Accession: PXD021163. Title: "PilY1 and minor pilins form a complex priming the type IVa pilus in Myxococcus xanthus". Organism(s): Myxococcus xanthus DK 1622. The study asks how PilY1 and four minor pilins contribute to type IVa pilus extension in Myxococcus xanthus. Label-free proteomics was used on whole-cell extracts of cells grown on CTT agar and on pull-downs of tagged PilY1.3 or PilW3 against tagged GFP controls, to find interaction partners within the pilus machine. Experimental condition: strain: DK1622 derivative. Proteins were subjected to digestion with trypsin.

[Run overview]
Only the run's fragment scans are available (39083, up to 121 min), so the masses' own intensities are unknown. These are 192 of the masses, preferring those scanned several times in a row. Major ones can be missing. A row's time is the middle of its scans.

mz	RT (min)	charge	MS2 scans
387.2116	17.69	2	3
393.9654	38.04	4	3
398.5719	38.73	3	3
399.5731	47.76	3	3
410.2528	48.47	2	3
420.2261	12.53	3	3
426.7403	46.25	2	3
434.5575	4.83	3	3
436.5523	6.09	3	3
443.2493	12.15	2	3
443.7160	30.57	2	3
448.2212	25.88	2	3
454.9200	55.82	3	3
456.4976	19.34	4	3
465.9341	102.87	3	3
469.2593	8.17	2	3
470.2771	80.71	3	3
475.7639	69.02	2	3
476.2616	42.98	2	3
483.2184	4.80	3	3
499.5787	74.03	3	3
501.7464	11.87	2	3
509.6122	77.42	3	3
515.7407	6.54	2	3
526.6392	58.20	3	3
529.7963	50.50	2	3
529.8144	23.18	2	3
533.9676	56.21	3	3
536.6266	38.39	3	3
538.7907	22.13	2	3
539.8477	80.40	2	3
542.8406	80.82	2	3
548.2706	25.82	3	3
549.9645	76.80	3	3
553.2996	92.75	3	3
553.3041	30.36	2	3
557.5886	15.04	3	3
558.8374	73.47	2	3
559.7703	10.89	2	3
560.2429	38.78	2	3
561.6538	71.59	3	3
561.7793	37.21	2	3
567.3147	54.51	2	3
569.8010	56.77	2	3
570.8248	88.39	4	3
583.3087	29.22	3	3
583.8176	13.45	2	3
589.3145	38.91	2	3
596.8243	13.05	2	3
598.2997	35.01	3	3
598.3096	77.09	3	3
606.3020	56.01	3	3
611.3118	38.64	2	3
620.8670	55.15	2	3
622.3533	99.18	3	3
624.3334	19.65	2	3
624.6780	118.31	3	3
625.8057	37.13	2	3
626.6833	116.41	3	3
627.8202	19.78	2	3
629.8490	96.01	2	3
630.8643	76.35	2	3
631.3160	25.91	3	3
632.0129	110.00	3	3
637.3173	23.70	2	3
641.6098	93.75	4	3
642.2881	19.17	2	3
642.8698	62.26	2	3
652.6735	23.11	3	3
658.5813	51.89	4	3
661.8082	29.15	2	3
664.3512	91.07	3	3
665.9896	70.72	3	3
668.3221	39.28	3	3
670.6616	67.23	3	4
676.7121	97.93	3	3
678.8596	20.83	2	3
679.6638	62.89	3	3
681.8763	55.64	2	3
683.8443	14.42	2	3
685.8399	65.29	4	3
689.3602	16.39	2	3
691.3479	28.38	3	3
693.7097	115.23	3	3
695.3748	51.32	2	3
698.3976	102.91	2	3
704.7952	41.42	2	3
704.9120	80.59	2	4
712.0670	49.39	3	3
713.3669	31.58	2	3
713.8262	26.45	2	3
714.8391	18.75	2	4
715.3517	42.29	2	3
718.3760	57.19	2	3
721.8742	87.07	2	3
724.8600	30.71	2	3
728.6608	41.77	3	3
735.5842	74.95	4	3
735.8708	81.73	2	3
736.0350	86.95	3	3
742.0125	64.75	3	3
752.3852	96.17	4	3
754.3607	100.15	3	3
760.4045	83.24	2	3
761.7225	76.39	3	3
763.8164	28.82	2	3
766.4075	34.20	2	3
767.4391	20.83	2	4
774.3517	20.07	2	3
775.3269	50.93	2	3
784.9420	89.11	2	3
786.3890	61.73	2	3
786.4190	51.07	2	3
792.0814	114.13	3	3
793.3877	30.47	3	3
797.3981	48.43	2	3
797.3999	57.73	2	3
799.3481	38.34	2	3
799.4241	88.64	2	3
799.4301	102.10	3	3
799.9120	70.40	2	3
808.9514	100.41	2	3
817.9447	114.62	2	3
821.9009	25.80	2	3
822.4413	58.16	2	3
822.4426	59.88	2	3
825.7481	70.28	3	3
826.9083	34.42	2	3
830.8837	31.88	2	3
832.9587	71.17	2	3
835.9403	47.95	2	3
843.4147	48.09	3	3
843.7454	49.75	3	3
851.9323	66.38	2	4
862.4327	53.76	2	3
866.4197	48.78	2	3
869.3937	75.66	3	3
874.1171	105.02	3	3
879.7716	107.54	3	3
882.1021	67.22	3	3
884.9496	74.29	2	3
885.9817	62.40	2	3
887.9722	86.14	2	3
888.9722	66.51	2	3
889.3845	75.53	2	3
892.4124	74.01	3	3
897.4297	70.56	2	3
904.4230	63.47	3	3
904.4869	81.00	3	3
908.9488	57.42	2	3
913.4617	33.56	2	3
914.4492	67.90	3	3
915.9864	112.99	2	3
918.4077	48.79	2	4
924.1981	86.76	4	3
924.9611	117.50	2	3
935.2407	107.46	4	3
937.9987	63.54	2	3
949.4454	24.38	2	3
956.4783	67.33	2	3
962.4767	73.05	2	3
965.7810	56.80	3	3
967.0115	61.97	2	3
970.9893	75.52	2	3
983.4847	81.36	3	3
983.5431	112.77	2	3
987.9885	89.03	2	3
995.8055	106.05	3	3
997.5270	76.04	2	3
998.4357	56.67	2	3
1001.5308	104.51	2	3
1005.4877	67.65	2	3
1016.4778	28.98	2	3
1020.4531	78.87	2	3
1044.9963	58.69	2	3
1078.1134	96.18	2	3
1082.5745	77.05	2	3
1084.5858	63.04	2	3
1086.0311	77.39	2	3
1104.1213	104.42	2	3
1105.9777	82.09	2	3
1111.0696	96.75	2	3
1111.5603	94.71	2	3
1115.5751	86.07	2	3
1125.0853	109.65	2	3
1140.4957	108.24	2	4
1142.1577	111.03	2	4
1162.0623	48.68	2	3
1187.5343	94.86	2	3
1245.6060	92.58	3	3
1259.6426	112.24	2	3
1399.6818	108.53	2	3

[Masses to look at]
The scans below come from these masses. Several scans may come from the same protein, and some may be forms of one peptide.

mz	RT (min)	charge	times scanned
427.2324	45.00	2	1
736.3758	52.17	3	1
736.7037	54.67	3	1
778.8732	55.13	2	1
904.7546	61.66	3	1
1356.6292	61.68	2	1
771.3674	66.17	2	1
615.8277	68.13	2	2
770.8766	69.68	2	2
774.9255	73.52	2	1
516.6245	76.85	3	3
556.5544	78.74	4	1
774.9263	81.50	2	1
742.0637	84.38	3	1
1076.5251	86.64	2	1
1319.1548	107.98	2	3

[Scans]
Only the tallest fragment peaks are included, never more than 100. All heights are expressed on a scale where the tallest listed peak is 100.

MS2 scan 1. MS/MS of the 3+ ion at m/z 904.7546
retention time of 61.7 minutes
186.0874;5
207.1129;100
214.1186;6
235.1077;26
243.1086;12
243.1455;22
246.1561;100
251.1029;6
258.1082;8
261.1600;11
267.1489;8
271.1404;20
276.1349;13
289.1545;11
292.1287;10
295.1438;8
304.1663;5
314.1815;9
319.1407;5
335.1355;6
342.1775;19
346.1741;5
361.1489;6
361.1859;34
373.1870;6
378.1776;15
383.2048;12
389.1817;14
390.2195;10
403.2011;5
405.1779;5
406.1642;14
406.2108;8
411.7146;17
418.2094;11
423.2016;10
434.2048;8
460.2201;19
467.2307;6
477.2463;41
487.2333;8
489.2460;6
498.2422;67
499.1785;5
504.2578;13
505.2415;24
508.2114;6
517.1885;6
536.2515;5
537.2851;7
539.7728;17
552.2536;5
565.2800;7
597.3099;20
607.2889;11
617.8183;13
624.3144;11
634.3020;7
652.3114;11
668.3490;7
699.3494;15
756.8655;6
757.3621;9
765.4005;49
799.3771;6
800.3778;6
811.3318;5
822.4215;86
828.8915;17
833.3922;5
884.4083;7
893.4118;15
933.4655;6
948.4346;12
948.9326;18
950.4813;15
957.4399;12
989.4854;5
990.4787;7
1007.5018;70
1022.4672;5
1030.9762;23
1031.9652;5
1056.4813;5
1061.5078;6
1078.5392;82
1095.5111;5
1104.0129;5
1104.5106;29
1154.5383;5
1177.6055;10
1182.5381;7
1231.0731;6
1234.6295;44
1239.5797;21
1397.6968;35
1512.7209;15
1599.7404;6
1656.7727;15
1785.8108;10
Peaks accounted for: internal GQ (186.09); a2 (207.11); internal GGV (214.12); b2 (235.11); internal GQG (243.11); y2 (246.16); internal QE (258.11); internal FF-28 (267.15); internal GGGV (271.14); internal FQ (276.13); b3 (292.13); internal FF (295.14); internal GVF (304.17); internal YGGG (335.14); y3 (361.19); y7(2+) (383.20); y8-17(2+) (403.20); internal FQE (405.18); y8(2+) (411.71); internal FFQ (423.20); y9-17(2+) (467.23); a6 (477.25); b6-18 (487.23); y4 (498.24); y10(2+) (504.26); b6 (505.24); y11(2+) (539.77); y5 (597.31); y13(2+) (617.82); a7 (624.31); b7-18 (634.30); b7 (652.31); y6 (668.35); y14(2+) (699.35); y15(2+) (756.87); y15(2+) iso1 (757.36); y7 (765.40); b8 (799.38); y16(2+) (800.38); y8 (822.42); y17(2+) (828.89); y18-18(2+) (884.41); y18(2+) (893.41); y19-18(2+) (948.43); y19-17(2+) (948.93); y9 (950.48); y19(2+) (957.44); y10-18 (989.49); y10-17 (990.48); y10 (1007.50); y20-17(2+) (1022.47); y20(2+) (1030.98); b10 (1056.48); y11-17 (1061.51); y11 (1078.54); y21(2+) (1104.51); y12 (1177.61); y25-17(2+) (1231.07); y13 (1234.63); y25(2+) (1239.58); y14 (1397.70); y15 (1512.72); y16 (1599.74); y17 (1656.77); y18 (1785.81)
Ranking:
* AYGGGVFFQEGSN(+0.98)YGVAGQGPAVHDAR (prob. 99%)
Source protein: TonB-dependent transporter Oar (oar, P38370)

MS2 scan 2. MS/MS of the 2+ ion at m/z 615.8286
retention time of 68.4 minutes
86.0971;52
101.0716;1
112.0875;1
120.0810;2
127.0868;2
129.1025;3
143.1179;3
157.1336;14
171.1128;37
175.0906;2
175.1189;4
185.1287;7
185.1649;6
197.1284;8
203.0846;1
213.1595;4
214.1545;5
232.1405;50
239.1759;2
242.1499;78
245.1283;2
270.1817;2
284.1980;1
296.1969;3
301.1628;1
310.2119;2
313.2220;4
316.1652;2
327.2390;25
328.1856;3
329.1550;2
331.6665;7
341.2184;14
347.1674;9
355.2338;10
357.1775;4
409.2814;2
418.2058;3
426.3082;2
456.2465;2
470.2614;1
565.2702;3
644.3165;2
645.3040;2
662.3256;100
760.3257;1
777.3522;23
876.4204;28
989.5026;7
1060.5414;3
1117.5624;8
Peaks accounted for: Imm-L/I (86.10); Imm-R-17 (112.09); Imm-F (120.08); a2 (143.12); internal AI-28 (157.13); b2 (171.11); y1 (175.12); internal AI (185.13); internal IV-28 (185.16); internal IV (213.16); a3 (214.15); y2 (232.14); b3 (242.15); internal PF (245.13); internal AIV (284.20); internal PFA (316.17); a4 (327.24); internal IVD (328.19); y3-18 (329.16); y6(2+) (331.67); internal GAIV (341.22); y3 (347.17); b4 (355.23); y4 (418.21); y5 (565.27); y6-17 (645.30); y6 (662.33); y7-17 (760.33); y7 (777.35); y8 (876.42); y9 (989.50); y10 (1060.54); y11 (1117.56)
Ranking:
* IGAIVDPFAN(+0.98)GR (prob. 99%)
Source protein: TonB-dependent transporter Oar (oar, P38370)

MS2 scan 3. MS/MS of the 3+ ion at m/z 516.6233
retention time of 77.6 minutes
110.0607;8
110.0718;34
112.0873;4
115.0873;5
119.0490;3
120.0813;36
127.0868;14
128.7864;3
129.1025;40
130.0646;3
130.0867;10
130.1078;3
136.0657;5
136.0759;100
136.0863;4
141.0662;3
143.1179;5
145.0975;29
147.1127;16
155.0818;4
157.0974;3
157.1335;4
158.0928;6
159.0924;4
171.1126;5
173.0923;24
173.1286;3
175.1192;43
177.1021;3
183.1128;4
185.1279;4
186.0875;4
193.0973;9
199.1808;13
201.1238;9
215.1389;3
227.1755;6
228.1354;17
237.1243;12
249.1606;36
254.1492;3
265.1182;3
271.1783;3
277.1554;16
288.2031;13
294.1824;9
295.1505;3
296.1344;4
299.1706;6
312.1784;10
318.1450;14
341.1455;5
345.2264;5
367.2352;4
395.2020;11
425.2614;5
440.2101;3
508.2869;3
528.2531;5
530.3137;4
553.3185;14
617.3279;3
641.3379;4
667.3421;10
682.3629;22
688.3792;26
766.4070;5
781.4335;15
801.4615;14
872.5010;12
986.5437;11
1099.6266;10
Peaks accounted for: Imm-H (110.07); Imm-F (120.08); y1-18 (129.10); y1-17 (130.09); y1-18 iso1 (130.11); Imm-Y (136.08); internal LG-28 (143.12); a2 (145.10); y1 (147.11); b2-18 (155.08); internal AL-28 (157.13); internal NA-28 (158.09); internal LG (171.11); b2 (173.09); internal AL (185.13); internal NA (186.09); internal LL-28 (199.18); internal LL (227.18); internal LN (228.14); internal TY-28 (237.12); internal TY (265.12); y2-17 (277.16); y2 (294.18); internal GTH (296.13); internal LNA (299.17); b3-18 (318.15); internal GTHV (395.20); y4 (530.31); y6 (688.38); y7 (801.46); y8 (872.50); y9 (986.54); y10 (1099.63)
Ranking:
* ATYLLNALGTHVFK (prob. 99%)
Source protein: TonB-dependent transporter Oar (oar, P38370)

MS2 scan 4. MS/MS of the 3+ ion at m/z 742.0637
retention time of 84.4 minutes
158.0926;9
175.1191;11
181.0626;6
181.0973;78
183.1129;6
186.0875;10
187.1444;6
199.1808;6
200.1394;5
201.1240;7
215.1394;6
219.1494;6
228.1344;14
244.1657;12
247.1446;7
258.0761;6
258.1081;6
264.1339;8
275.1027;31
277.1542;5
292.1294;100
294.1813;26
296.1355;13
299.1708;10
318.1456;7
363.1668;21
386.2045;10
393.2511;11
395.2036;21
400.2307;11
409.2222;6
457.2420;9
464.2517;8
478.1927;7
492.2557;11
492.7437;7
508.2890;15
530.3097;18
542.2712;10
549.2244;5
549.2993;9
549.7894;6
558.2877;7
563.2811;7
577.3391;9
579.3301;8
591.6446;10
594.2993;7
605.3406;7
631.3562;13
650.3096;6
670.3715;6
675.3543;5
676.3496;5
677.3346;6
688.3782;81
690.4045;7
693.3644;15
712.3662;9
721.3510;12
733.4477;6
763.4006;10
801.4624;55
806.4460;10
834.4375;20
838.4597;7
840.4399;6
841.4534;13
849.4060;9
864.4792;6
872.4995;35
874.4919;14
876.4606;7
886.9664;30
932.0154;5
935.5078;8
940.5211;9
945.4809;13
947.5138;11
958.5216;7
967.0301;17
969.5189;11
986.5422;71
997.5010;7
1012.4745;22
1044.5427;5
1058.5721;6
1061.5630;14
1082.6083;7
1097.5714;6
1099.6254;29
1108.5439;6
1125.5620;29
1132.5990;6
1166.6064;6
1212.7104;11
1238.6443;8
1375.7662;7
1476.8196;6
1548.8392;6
Relative to scan 3, this peptide measures about 676.32 Da heavier. The peaks in common include scan 3's y2, y4, y6, y7, y8, y9 and y10. Shifted by that mass: scan 3's b2 to 849.41 (b8 here).
Peaks accounted for: internal NA-28 (158.09); internal NA (186.09); internal AK (200.14); internal VF-28 (219.15); internal LN (228.13); internal VF (247.14); internal AN(+0.98)A (258.11); a2 (264.13); b2-17 (275.10); y2-17 (277.15); b2 (292.13); y2 (294.18); internal GTH (296.14); internal LNA (299.17); b3 (363.17); internal AN(+0.98)AK (386.20); y3 (393.25); internal GTHV (395.20); internal LGTH (409.22); internal KATY (464.25); b4 (478.19); y4 (530.31); b10(2+) (563.28); y5 (631.36); y6-18 (670.37); y6 (688.38); b13(2+) (712.37); y7 (801.46); b8 (849.41); y8 (872.50); y18-17(2+) (958.52); y18(2+) (967.03); y9-17 (969.52); y9 (986.54); b9 (1012.47); y10-17 (1082.61); y10 (1099.63); b10 (1125.56); y11 (1212.71); b11 (1238.64); y12 (1375.77); y13 (1476.82)
Ranking:
* YQAN(+0.98)AKATYLLNALGTHVFK (prob. 90%)
Source protein: TonB-dependent transporter Oar (oar, P38370)

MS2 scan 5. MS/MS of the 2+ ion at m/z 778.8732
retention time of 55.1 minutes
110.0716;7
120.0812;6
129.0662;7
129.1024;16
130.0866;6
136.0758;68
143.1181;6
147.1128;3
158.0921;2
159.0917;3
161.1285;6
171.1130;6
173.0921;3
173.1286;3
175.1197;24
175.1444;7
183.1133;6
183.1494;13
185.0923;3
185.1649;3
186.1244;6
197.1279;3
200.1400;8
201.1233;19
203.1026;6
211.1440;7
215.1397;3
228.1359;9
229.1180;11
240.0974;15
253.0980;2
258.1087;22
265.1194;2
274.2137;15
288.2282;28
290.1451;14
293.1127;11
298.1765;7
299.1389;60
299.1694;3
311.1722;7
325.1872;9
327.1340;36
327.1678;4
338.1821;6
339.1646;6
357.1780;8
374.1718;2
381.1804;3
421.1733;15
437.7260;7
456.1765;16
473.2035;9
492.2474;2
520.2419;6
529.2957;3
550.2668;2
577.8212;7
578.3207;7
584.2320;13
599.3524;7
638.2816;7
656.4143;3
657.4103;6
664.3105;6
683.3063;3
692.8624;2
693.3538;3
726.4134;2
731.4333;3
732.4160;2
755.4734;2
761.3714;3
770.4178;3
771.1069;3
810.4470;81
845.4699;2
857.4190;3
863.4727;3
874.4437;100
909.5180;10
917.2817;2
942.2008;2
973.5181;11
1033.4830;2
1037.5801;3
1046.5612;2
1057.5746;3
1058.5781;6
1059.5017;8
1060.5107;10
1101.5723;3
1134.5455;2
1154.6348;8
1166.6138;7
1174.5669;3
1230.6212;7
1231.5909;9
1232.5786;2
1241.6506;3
Peaks accounted for: Imm-Y (136.08); y1-17 (158.09); y1 (175.12); y2 (290.15); a2 (299.14); internal QVP (325.19); b2 (327.13); internal EQV-18 (339.16); internal EQV (357.18); internal YEQ (421.17); y7(2+) (437.73); b3 (456.18); internal YEQV (520.24); y4 (550.27); b4 (584.23); y5 (664.31); b5 (683.31); y7-64 (810.45); y7-17 (857.42); y7 (874.44); y8-64 (909.52); y8 (973.52); y9-64 (1037.58); y9 (1101.57); y10-64 (1166.61); y10 (1230.62)
Ranking:
* YYEQVPLNLM(+15.99)DR (prob. 99%)
Source protein: TonB-dependent transporter Oar (oar, P38370)

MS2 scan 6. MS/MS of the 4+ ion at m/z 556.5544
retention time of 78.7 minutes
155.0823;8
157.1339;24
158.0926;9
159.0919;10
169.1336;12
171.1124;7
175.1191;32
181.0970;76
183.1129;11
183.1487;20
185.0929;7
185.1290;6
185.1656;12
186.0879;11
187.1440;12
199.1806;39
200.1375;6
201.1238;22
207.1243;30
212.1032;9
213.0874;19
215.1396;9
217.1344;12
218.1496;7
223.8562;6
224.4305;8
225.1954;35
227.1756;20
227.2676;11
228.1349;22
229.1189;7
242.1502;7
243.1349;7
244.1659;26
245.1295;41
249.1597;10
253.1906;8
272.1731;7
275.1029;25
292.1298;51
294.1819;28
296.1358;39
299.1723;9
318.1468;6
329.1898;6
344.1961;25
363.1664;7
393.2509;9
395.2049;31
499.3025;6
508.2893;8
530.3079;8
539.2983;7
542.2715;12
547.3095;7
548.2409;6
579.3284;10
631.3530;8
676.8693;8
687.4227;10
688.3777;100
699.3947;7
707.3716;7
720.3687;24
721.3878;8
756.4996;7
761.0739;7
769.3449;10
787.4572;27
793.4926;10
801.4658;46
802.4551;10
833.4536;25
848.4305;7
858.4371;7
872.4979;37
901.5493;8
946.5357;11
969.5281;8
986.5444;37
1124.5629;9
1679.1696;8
Relative to scan 4, the neutral mass is about 0.98 Da lighter. The peaks in common include that scan's y2, y3, y4, y5, y6, y7, y8 and y9. Moved by the same mass: scan 4's b8 to 848.43, b10 to 1124.56.
Peaks accounted for: internal ALG (242.15); b2-17 (275.10); b2 (292.13); y2 (294.18); internal GTH (296.14); internal LNA (299.17); b3 (363.17); y3 (393.25); internal GTHV (395.20); y4 (530.31); b5 (548.24); y5 (631.35); y6 (688.38); y7 (801.47); b8 (848.43); y8 (872.50); y9-17 (969.53); y9 (986.54); b10 (1124.56)
Ranking:
* YQANAKATYLLNALGTHVFK (prob. 99%)
Source protein: TonB-dependent transporter Oar (oar, P38370)

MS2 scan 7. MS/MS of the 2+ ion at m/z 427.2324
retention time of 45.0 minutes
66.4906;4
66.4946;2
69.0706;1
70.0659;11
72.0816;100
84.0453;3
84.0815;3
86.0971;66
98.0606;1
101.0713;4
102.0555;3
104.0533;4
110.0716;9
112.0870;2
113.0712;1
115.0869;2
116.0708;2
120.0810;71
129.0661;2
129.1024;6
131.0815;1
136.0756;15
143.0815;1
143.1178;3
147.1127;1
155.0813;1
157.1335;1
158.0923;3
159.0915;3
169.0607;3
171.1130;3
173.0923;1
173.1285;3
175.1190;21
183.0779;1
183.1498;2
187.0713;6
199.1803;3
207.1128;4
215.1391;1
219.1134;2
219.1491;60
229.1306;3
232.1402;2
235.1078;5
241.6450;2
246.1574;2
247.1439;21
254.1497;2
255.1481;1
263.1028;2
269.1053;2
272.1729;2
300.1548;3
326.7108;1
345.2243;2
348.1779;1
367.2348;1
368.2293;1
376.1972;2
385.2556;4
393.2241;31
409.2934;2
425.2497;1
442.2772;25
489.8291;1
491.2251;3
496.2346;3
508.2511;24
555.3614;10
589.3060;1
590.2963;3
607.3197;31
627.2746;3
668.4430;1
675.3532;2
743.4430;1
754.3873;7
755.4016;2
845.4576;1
Peaks accounted for: Imm-V (72.08); Imm-R-17 (112.09); Imm-F (120.08); y1-17 (158.09); y1 (175.12); internal FA (219.11); a2 (219.15); b2-18 (229.13); internal N(+0.98)F-28 (235.11); y2 (246.16); b2 (247.14); internal N(+0.98)F (263.10); y3-17 (376.20); y3 (393.22); y4-17 (491.23); y4 (508.25); b5-18 (590.30); y5 (607.32); y6 (754.39)
Ranking:
* VFVN(+0.98)FAR (prob. 99%)
Source protein: TonB-dependent transporter Oar (oar, P38370)

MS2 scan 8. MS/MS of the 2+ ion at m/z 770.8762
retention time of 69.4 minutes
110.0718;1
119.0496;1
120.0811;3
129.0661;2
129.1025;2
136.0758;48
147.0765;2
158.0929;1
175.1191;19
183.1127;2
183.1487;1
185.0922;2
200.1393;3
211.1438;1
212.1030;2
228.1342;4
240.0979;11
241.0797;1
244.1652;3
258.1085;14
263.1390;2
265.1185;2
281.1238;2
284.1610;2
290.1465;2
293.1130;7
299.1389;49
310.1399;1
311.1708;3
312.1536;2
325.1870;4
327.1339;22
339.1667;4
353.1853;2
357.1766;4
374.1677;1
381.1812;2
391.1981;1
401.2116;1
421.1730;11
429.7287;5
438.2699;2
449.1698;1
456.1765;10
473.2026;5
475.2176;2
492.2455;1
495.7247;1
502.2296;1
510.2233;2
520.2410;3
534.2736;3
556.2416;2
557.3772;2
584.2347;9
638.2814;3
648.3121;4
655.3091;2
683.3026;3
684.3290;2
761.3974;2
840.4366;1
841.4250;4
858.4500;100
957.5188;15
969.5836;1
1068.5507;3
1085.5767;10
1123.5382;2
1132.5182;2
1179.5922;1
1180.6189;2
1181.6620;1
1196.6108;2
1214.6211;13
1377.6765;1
Against scan 5, this peptide measures about 15.99 Da lighter. Recurring here: that scan's b2, b3, b4, b5, y1 and y2. Moved by the same mass, divided by the ion's charge: that scan's y4 to 534.27, y5 to 648.31, y7 to 858.45, y7(2+) to 429.73, y8 to 957.52.
Peaks accounted for: Imm-Y (136.08); y1-17 (158.09); y1 (175.12); internal PL-28 (183.15); internal QV-28 (200.14); internal PL (211.14); internal QV (228.13); internal EQ-18 (240.10); internal EQ (258.11); internal YE-28 (265.12); y2 (290.15); internal YE (293.11); a2 (299.14); internal QVP (325.19); b2 (327.13); internal EQV-18 (339.17); internal EQV (357.18); internal YEQ (421.17); y7(2+) (429.73); internal QVPL (438.27); b3 (456.18); internal YEQV (520.24); y4 (534.27); a4 (556.24); b4 (584.23); y5 (648.31); a5 (655.31); b5 (683.30); y6 (761.40); y7-18 (840.44); y7-17 (841.43); y7 (858.45); y8 (957.52); y9-17 (1068.55); y9 (1085.58); y10-18 (1196.61); y10 (1214.62); y11 (1377.68)
Ranking:
* YYEQVPLNLMDR (prob. 99%)
Source protein: TonB-dependent transporter Oar (oar, P38370)

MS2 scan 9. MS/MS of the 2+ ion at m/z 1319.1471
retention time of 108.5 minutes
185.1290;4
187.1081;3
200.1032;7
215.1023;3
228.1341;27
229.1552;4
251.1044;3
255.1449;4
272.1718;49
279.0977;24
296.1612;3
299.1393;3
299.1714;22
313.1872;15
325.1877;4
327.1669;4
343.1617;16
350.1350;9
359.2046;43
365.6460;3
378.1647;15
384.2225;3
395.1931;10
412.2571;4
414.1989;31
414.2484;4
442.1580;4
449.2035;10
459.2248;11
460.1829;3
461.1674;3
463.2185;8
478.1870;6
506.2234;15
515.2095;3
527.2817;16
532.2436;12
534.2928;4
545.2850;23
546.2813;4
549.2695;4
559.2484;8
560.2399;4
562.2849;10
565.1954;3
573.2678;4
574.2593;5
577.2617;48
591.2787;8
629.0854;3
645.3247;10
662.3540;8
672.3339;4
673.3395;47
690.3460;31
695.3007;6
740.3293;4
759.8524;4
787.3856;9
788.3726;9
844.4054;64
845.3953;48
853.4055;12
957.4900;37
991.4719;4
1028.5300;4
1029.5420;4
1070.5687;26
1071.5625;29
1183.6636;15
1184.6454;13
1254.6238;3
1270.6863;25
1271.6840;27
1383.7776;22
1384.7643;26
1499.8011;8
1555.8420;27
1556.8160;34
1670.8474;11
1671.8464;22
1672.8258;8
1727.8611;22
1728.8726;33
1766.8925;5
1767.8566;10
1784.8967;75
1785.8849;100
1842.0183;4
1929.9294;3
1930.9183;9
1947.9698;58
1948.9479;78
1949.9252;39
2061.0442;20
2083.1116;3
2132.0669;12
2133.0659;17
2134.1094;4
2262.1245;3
Peaks accounted for: internal AL (185.13); internal DV-28 (187.11); internal QA (200.10); internal DV (215.10); internal VQ (228.13); a2 (251.10); y2-17 (255.14); y2 (272.17); b2 (279.10); internal VQA (299.17); internal QAL (313.19); internal DVQ (343.16); y3 (359.20); b3 (378.16); internal VQAL (412.26); internal DVQA (414.20); b4 (506.22); y4 (545.29); a5 (549.27); b5-18 (559.25); b5-17 (560.24); b5 (577.26); a6 (662.35); b6-18 (672.33); y5 (673.34); b6 (690.35); y6 (787.39); y7 (844.41); b7 (853.41); y8 (957.49); y9 (1070.57); y10 (1183.66); y11 (1270.69); y11 iso1 (1271.68); y12 (1383.78); y14 (1555.84); y15 (1670.85); y15 iso1 (1671.85); y16 (1727.86); y16 iso1 (1728.87); y17-18 (1766.89); y17-17 (1767.86); y17 (1784.90); y17 iso1 (1785.88); y18-18 (1929.93); y18-17 (1930.92); y18 (1947.97); y19 (2061.04); y20 (2132.07); y20 iso1 (2133.07)
Ranking:
* YDVQALYGGN(+0.98)GDLSLLLGNQWSPR (prob. 35%)
Source protein: TonB-dependent transporter Oar (oar, P38370), if the peptide is right

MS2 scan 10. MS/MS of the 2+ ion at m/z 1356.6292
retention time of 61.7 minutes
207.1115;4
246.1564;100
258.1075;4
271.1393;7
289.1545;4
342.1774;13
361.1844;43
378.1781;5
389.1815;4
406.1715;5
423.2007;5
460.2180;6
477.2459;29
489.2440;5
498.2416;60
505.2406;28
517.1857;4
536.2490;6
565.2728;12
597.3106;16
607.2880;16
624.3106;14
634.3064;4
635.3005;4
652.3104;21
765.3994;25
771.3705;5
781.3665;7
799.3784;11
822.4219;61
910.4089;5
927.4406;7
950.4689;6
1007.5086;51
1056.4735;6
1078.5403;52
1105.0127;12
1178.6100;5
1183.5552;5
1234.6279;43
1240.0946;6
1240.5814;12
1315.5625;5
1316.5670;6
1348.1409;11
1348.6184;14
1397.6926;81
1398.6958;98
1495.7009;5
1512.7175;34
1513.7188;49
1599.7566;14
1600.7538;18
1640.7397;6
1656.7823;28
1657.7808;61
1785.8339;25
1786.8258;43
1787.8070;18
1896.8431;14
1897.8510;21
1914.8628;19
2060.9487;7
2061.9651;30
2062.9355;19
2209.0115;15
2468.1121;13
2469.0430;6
Same neutral mass as scan 1, at another charge and at about the same time. Shared peaks include scan 1's y10, y11, y13, y14, y15, y16, y17 and y18.
Peaks accounted for: a2 (207.11); y2 (246.16); internal QE (258.11); internal GGGV (271.14); y3 (361.18); a5 (378.18); b5 (406.17); internal FFQ (423.20); a6 (477.25); y4 (498.24); b6 (505.24); y5 (597.31); a7 (624.31); b7-18 (634.31); b7 (652.31); y7 (765.40); b8-18 (781.37); b8 (799.38); y8 (822.42); b9-17 (910.41); b9 (927.44); y9 (950.47); y10 (1007.51); b10 (1056.47); y11 (1078.54); y13 (1234.63); b13 (1315.56); b13 iso1 (1316.57); y14 (1397.69); y14 iso1 (1398.70); y15-17 (1495.70); y15 (1512.72); y15 iso1 (1513.72); y16 (1599.76); y16 iso1 (1600.75); y17 (1656.78); y18 (1785.83); y18 iso1 (1786.83); y19-17 (1896.84); y19-17 iso1 (1897.85); y20 (2060.95)
Ranking:
* AYGGGVFFQEGSN(+0.98)YGVAGQGPAVHDAR (prob. 99%)
Source protein: TonB-dependent transporter Oar (oar, P38370)

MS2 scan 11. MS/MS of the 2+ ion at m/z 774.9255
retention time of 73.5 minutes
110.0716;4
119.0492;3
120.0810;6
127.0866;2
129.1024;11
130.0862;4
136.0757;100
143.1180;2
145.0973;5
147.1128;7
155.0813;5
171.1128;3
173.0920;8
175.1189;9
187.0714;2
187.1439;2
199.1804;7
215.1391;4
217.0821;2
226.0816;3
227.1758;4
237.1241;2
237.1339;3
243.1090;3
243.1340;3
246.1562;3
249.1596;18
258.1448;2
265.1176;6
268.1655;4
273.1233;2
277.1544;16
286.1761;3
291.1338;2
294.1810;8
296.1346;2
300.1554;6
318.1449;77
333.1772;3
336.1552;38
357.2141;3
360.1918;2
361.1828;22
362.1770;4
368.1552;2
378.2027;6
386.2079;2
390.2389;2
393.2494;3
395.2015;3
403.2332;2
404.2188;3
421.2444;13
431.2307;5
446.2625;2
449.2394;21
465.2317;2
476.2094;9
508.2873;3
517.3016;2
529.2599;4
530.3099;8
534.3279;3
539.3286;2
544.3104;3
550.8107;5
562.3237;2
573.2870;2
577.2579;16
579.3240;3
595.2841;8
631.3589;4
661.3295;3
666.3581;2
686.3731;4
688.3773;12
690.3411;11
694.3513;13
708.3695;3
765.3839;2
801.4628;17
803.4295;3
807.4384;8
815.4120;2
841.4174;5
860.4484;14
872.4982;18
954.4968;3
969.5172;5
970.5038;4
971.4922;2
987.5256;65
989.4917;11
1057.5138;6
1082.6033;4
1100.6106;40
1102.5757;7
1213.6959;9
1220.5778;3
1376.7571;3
Compared with scan 3, this peptide measures about 0.99 Da heavier. The peaks in common include scan 3's b2, y1, y2, y4, y6, y7 and y8. Moved by the same mass: scan 3's y9 to 987.53, y10 to 1100.61.
Peaks accounted for: Imm-H (110.07); Imm-F (120.08); y1-18 (129.10); y1-17 (130.09); Imm-Y (136.08); internal LG-28 (143.12); a2 (145.10); y1 (147.11); b2-18 (155.08); internal LG (171.11); b2 (173.09); internal N(+0.98)A (187.07); internal LL-28 (199.18); internal LL (227.18); internal TY-28 (237.12); internal HV (237.13); internal TY (265.12); y2-17 (277.15); y2 (294.18); internal GTH (296.13); internal LN(+0.98)A (300.16); b3-18 (318.14); b3 (336.16); internal TYL-18 (360.19); internal TYL (378.20); internal YLL (390.24); y3 (393.25); internal GTHV (395.20); a4 (421.24); b4-18 (431.23); b4 (449.24); y4 (530.31); a5 (534.33); b5-18 (544.31); y10(2+) (550.81); b5 (562.32); y5 (631.36); y6 (688.38); y7 (801.46); y8 (872.50); y9-18 (969.52); y9-17 (970.50); y9 (987.53); y10-18 (1082.60); y10 (1100.61); y11 (1213.70); y12 (1376.76)
Ranking:
* ATYLLN(+0.98)ALGTHVFK (prob. 99%)
Source protein: TonB-dependent transporter Oar (oar, P38370)

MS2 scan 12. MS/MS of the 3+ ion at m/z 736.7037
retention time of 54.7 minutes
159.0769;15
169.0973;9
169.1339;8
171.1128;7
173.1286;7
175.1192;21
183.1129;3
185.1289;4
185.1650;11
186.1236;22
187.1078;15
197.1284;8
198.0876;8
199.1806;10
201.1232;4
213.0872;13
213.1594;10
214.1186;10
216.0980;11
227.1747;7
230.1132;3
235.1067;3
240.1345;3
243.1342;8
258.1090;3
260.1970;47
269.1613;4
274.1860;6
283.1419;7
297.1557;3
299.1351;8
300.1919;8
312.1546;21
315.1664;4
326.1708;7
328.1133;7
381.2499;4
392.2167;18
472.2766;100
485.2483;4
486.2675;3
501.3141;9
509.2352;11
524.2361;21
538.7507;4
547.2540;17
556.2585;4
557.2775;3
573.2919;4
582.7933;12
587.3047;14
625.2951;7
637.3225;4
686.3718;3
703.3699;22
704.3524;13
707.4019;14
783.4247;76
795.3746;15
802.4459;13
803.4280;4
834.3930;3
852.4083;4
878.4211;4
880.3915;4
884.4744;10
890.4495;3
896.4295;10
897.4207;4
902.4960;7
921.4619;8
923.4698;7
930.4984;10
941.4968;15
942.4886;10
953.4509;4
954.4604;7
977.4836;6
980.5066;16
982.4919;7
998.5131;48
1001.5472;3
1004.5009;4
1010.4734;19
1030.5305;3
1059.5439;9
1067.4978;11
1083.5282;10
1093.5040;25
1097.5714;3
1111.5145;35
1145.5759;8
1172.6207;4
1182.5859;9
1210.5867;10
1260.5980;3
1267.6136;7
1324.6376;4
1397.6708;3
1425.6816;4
Peaks accounted for: internal TG (159.08); internal PV-28 (169.13); internal TV-28 (173.13); internal TV-18 (183.11); a2 (186.12); internal PV (197.13); internal TGG-18 (198.09); internal TV (201.12); internal DP (213.09); b2 (214.12); internal TGG (216.10); y2 (260.20); internal PVD (312.15); internal GGTV (315.17); internal PDI (326.17); internal DPD (328.11); y7(2+) (392.22); y4 (472.28); b4 (485.25); internal PVDPD (524.24); b10-18(2+) (547.25); b10(2+) (556.26); y5 (587.30); b12-18(2+) (625.30); internal PVDPDI (637.32); y6 (686.37); y7 (783.42); b6 (795.37); b7-18 (878.42); y8 (884.47); b7 (896.43); y9 (941.50); b8 (953.45); y10-18 (980.51); y10 (998.51); b9 (1010.47); a10 (1083.53); b10-18 (1093.50); b10 (1111.51); a11 (1182.59); b11 (1210.59); b12 (1267.61); b13 (1324.64); b14 (1425.68)
Ranking:
* NVN(+0.98)RFYTGGTVGGTPVDPDIK (prob. 75%)
* N(+0.98)VNRFYTGGTVGGTPVDPDIK (prob. 20%)
The peaks do not settle the modification site.
Source protein: TonB-dependent transporter Oar (oar, P38370)

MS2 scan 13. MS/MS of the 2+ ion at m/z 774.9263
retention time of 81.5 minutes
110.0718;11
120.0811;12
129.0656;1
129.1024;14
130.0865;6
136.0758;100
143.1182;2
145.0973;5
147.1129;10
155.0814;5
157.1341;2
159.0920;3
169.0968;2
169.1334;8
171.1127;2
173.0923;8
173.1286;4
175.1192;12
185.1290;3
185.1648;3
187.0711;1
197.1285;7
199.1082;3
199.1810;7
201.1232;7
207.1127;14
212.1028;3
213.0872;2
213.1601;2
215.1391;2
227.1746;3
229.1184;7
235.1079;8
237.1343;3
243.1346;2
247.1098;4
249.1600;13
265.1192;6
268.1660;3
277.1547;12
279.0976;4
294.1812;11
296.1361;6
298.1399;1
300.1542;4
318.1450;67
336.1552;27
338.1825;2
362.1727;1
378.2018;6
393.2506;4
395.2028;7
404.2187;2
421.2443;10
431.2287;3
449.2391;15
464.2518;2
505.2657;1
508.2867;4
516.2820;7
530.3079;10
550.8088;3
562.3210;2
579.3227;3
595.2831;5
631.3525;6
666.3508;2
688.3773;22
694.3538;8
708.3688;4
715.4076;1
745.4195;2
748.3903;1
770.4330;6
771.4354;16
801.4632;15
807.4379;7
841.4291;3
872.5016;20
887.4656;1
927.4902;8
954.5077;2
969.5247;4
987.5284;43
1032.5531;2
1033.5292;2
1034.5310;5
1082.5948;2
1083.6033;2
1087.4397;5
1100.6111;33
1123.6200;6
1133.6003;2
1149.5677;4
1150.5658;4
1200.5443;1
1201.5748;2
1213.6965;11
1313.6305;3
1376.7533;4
Same precursor as scan 11, but 8 min later. Shared peaks include scan 11's y6, y7, y8, y9, y10, y10(2+), y11 and y12.
Peaks accounted for: Imm-H (110.07); Imm-F (120.08); y1-18 (129.10); y1-17 (130.09); Imm-Y (136.08); internal LG-28 (143.12); a2 (145.10); y1 (147.11); b2-18 (155.08); internal AL-28 (157.13); internal LG (171.11); b2 (173.09); internal AL (185.13); internal N(+0.98)A (187.07); internal LL-28 (199.18); internal LN(+0.98)-28 (201.12); internal LL (227.17); internal LN(+0.98) (229.12); internal HV (237.13); internal TY-18 (247.11); internal TY (265.12); y2-17 (277.15); y2 (294.18); internal GTH (296.14); internal LN(+0.98)A (300.15); b3-18 (318.15); b3 (336.16); internal THV (338.18); internal TYL (378.20); y3 (393.25); internal GTHV (395.20); a4 (421.24); b4-18 (431.23); b4 (449.24); internal YLLN(+0.98) (505.27); y4 (530.31); y10(2+) (550.81); b5 (562.32); y5 (631.35); y6 (688.38); b7 (748.39); y7 (801.46); y8 (872.50); y9-18 (969.52); y9 (987.53); y10-18 (1082.59); y10-18 iso1 (1083.60); y10 (1100.61); y11 (1213.70); y12 (1376.75)
Ranking:
* ATYLLN(+0.98)ALGTHVFK (prob. 99%)
Source protein: TonB-dependent transporter Oar (oar, P38370)

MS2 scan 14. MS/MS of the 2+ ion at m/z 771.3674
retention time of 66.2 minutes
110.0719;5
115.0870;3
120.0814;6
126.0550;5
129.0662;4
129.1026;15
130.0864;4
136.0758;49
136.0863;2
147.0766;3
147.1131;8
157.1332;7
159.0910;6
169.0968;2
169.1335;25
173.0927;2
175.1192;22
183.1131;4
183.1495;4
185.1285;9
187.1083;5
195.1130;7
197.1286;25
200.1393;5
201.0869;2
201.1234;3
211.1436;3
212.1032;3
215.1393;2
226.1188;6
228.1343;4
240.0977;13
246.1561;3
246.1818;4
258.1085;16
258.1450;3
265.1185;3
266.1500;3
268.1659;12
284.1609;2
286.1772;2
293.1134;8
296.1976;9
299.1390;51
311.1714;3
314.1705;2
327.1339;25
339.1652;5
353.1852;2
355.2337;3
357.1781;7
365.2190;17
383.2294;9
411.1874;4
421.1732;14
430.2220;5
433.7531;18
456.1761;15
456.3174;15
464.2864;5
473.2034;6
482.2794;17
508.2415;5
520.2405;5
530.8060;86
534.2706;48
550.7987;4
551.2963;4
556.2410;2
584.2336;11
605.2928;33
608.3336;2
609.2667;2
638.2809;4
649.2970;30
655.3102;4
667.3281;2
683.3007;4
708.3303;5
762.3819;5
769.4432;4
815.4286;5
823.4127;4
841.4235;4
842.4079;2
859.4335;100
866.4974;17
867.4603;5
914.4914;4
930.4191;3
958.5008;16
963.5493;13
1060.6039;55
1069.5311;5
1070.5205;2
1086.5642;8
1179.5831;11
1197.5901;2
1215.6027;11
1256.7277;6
Compared with scan 8, the neutral mass is about 0.98 Da heavier. Shared peaks include scan 8's b2, b3, b4, b5, y1 and y4. Moved by the same mass, divided by the ion's charge: scan 8's y5 to 649.30, y6 to 762.38, y7 to 859.43, y7(2+) to 430.22, y8 to 958.50.
Peaks accounted for: Imm-Y (136.08); y1 (175.12); a2 (299.14); b2 (327.13); internal EQV-18 (339.17); internal EQV (357.18); internal YEQ (421.17); y7(2+) (430.22); b3 (456.18); internal YEQV (520.24); y4 (534.27); a4 (556.24); b4 (584.23); y5 (649.30); a5 (655.31); b5 (683.30); y6 (762.38); y7-18 (841.42); y7-17 (842.41); y7 (859.43); y8 (958.50); y9-17 (1069.53); y9 (1086.56); y10-18 (1197.59); y10 (1215.60)
Ranking:
* YYEQVPLN(+0.98)LMDR (prob. 99%)
Source protein: TonB-dependent transporter Oar (oar, P38370)

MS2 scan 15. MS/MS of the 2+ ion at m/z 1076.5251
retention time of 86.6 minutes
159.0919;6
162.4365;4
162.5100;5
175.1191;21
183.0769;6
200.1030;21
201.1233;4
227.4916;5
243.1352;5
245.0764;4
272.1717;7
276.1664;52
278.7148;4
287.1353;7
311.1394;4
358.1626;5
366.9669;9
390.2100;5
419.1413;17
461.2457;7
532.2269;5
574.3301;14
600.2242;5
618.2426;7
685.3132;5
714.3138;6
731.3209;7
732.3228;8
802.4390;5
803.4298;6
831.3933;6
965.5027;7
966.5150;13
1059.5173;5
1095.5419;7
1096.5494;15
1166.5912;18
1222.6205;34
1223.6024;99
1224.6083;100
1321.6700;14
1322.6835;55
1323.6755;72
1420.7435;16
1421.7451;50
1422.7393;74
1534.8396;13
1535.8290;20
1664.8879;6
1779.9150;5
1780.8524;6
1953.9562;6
Peaks accounted for: nothing assigned
Ranking: unknown

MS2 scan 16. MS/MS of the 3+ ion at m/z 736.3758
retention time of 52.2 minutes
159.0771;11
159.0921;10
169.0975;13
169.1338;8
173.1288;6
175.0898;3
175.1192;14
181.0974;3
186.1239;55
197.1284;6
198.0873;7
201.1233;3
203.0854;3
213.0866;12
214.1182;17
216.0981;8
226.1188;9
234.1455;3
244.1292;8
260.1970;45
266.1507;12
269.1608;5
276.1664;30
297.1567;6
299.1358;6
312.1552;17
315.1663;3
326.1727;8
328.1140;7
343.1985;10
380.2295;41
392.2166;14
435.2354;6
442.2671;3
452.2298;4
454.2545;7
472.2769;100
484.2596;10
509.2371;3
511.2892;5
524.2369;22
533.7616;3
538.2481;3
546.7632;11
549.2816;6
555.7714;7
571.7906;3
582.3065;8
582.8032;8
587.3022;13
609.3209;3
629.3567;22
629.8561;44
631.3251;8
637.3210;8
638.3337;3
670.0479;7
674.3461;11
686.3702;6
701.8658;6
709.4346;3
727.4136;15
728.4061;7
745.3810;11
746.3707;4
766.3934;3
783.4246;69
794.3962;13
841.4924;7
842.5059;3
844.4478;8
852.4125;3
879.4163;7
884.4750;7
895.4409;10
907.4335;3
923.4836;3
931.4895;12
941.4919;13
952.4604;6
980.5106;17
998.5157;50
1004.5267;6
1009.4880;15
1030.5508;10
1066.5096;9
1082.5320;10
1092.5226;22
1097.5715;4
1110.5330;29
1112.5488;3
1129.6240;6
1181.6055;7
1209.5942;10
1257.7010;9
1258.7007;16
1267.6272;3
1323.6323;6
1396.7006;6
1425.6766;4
Peaks accounted for: internal TG (159.08); internal PV-28 (169.13); internal TV-28 (173.13); a2 (186.12); internal PV (197.13); internal TGG-18 (198.09); internal TV (201.12); internal DP (213.09); b2 (214.12); internal TGG (216.10); y2 (260.20); internal PVD (312.16); internal GGTV (315.17); internal PDI (326.17); internal DPD (328.11); y7(2+) (392.22); y4 (472.28); b4 (484.26); internal PVDPD (524.24); b10-18(2+) (546.76); b10(2+) (555.77); y5 (587.30); b5 (631.33); internal PVDPDI (637.32); y6 (686.37); y7-17 (766.39); y7 (783.42); b6 (794.40); y8 (884.48); b7 (895.44); y9-18 (923.48); y9 (941.49); b8 (952.46); y10-18 (980.51); y10 (998.52); b9 (1009.49); a10 (1082.53); b10-18 (1092.52); y11 (1097.57); b10 (1110.53); y12-17 (1181.61); b11 (1209.59); b13 (1323.63); y15-17 (1396.70)
Ranking:
* NVNRFYTGGTVGGTPVDPDIK (prob. 99%)
Source protein: TonB-dependent transporter Oar (oar, P38370)
Likely interfering peptide: GSVVVVSVAPSVDTR (2+), giving y1 (175.12); b3 (244.13); y2 (276.17); b4 (343.20); b5 (442.27); y6 (674.35); y7 (745.38); y8 (844.45); y9 (931.49); y10 (1030.55); y11 (1129.62)

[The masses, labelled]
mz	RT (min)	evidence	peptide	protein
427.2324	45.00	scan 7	VFVN(+0.98)FAR	oar
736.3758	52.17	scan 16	NVNRFYTGGTVGGTPVDPDIK	oar
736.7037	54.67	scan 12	NVN(+0.98)RFYTGGTVGGTPVDPDIK (site uncertain)	oar
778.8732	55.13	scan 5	YYEQVPLNLM(+15.99)DR	oar
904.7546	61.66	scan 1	AYGGGVFFQEGSN(+0.98)YGVAGQGPAVHDAR	oar
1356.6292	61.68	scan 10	AYGGGVFFQEGSN(+0.98)YGVAGQGPAVHDAR	oar
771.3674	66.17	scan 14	YYEQVPLN(+0.98)LMDR	oar
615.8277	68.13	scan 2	IGAIVDPFAN(+0.98)GR	oar
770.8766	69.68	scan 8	YYEQVPLNLMDR	oar
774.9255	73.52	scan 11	ATYLLN(+0.98)ALGTHVFK	oar
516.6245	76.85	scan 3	ATYLLNALGTHVFK	oar
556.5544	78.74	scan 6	YQANAKATYLLNALGTHVFK	oar
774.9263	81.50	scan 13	ATYLLN(+0.98)ALGTHVFK	oar
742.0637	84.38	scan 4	YQAN(+0.98)AKATYLLNALGTHVFK	oar
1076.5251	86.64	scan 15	unknown	-
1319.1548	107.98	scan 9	YDVQALYGGN(+0.98)GDLSLLLGNQWSPR (only a guess)	oar, if the peptide is right

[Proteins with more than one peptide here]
- Scans 1, 2, 3, 4, 5, 6, 7, 8, 10, 11, 12, 13, 14 and 16: 7 peptides of TonB-dependent transporter Oar (oar, P38370). These scans cover residues 525-544, 559-585, 657-668, 671-689 and 741-761 of its 1061 residues. Scan 9 may belong here too.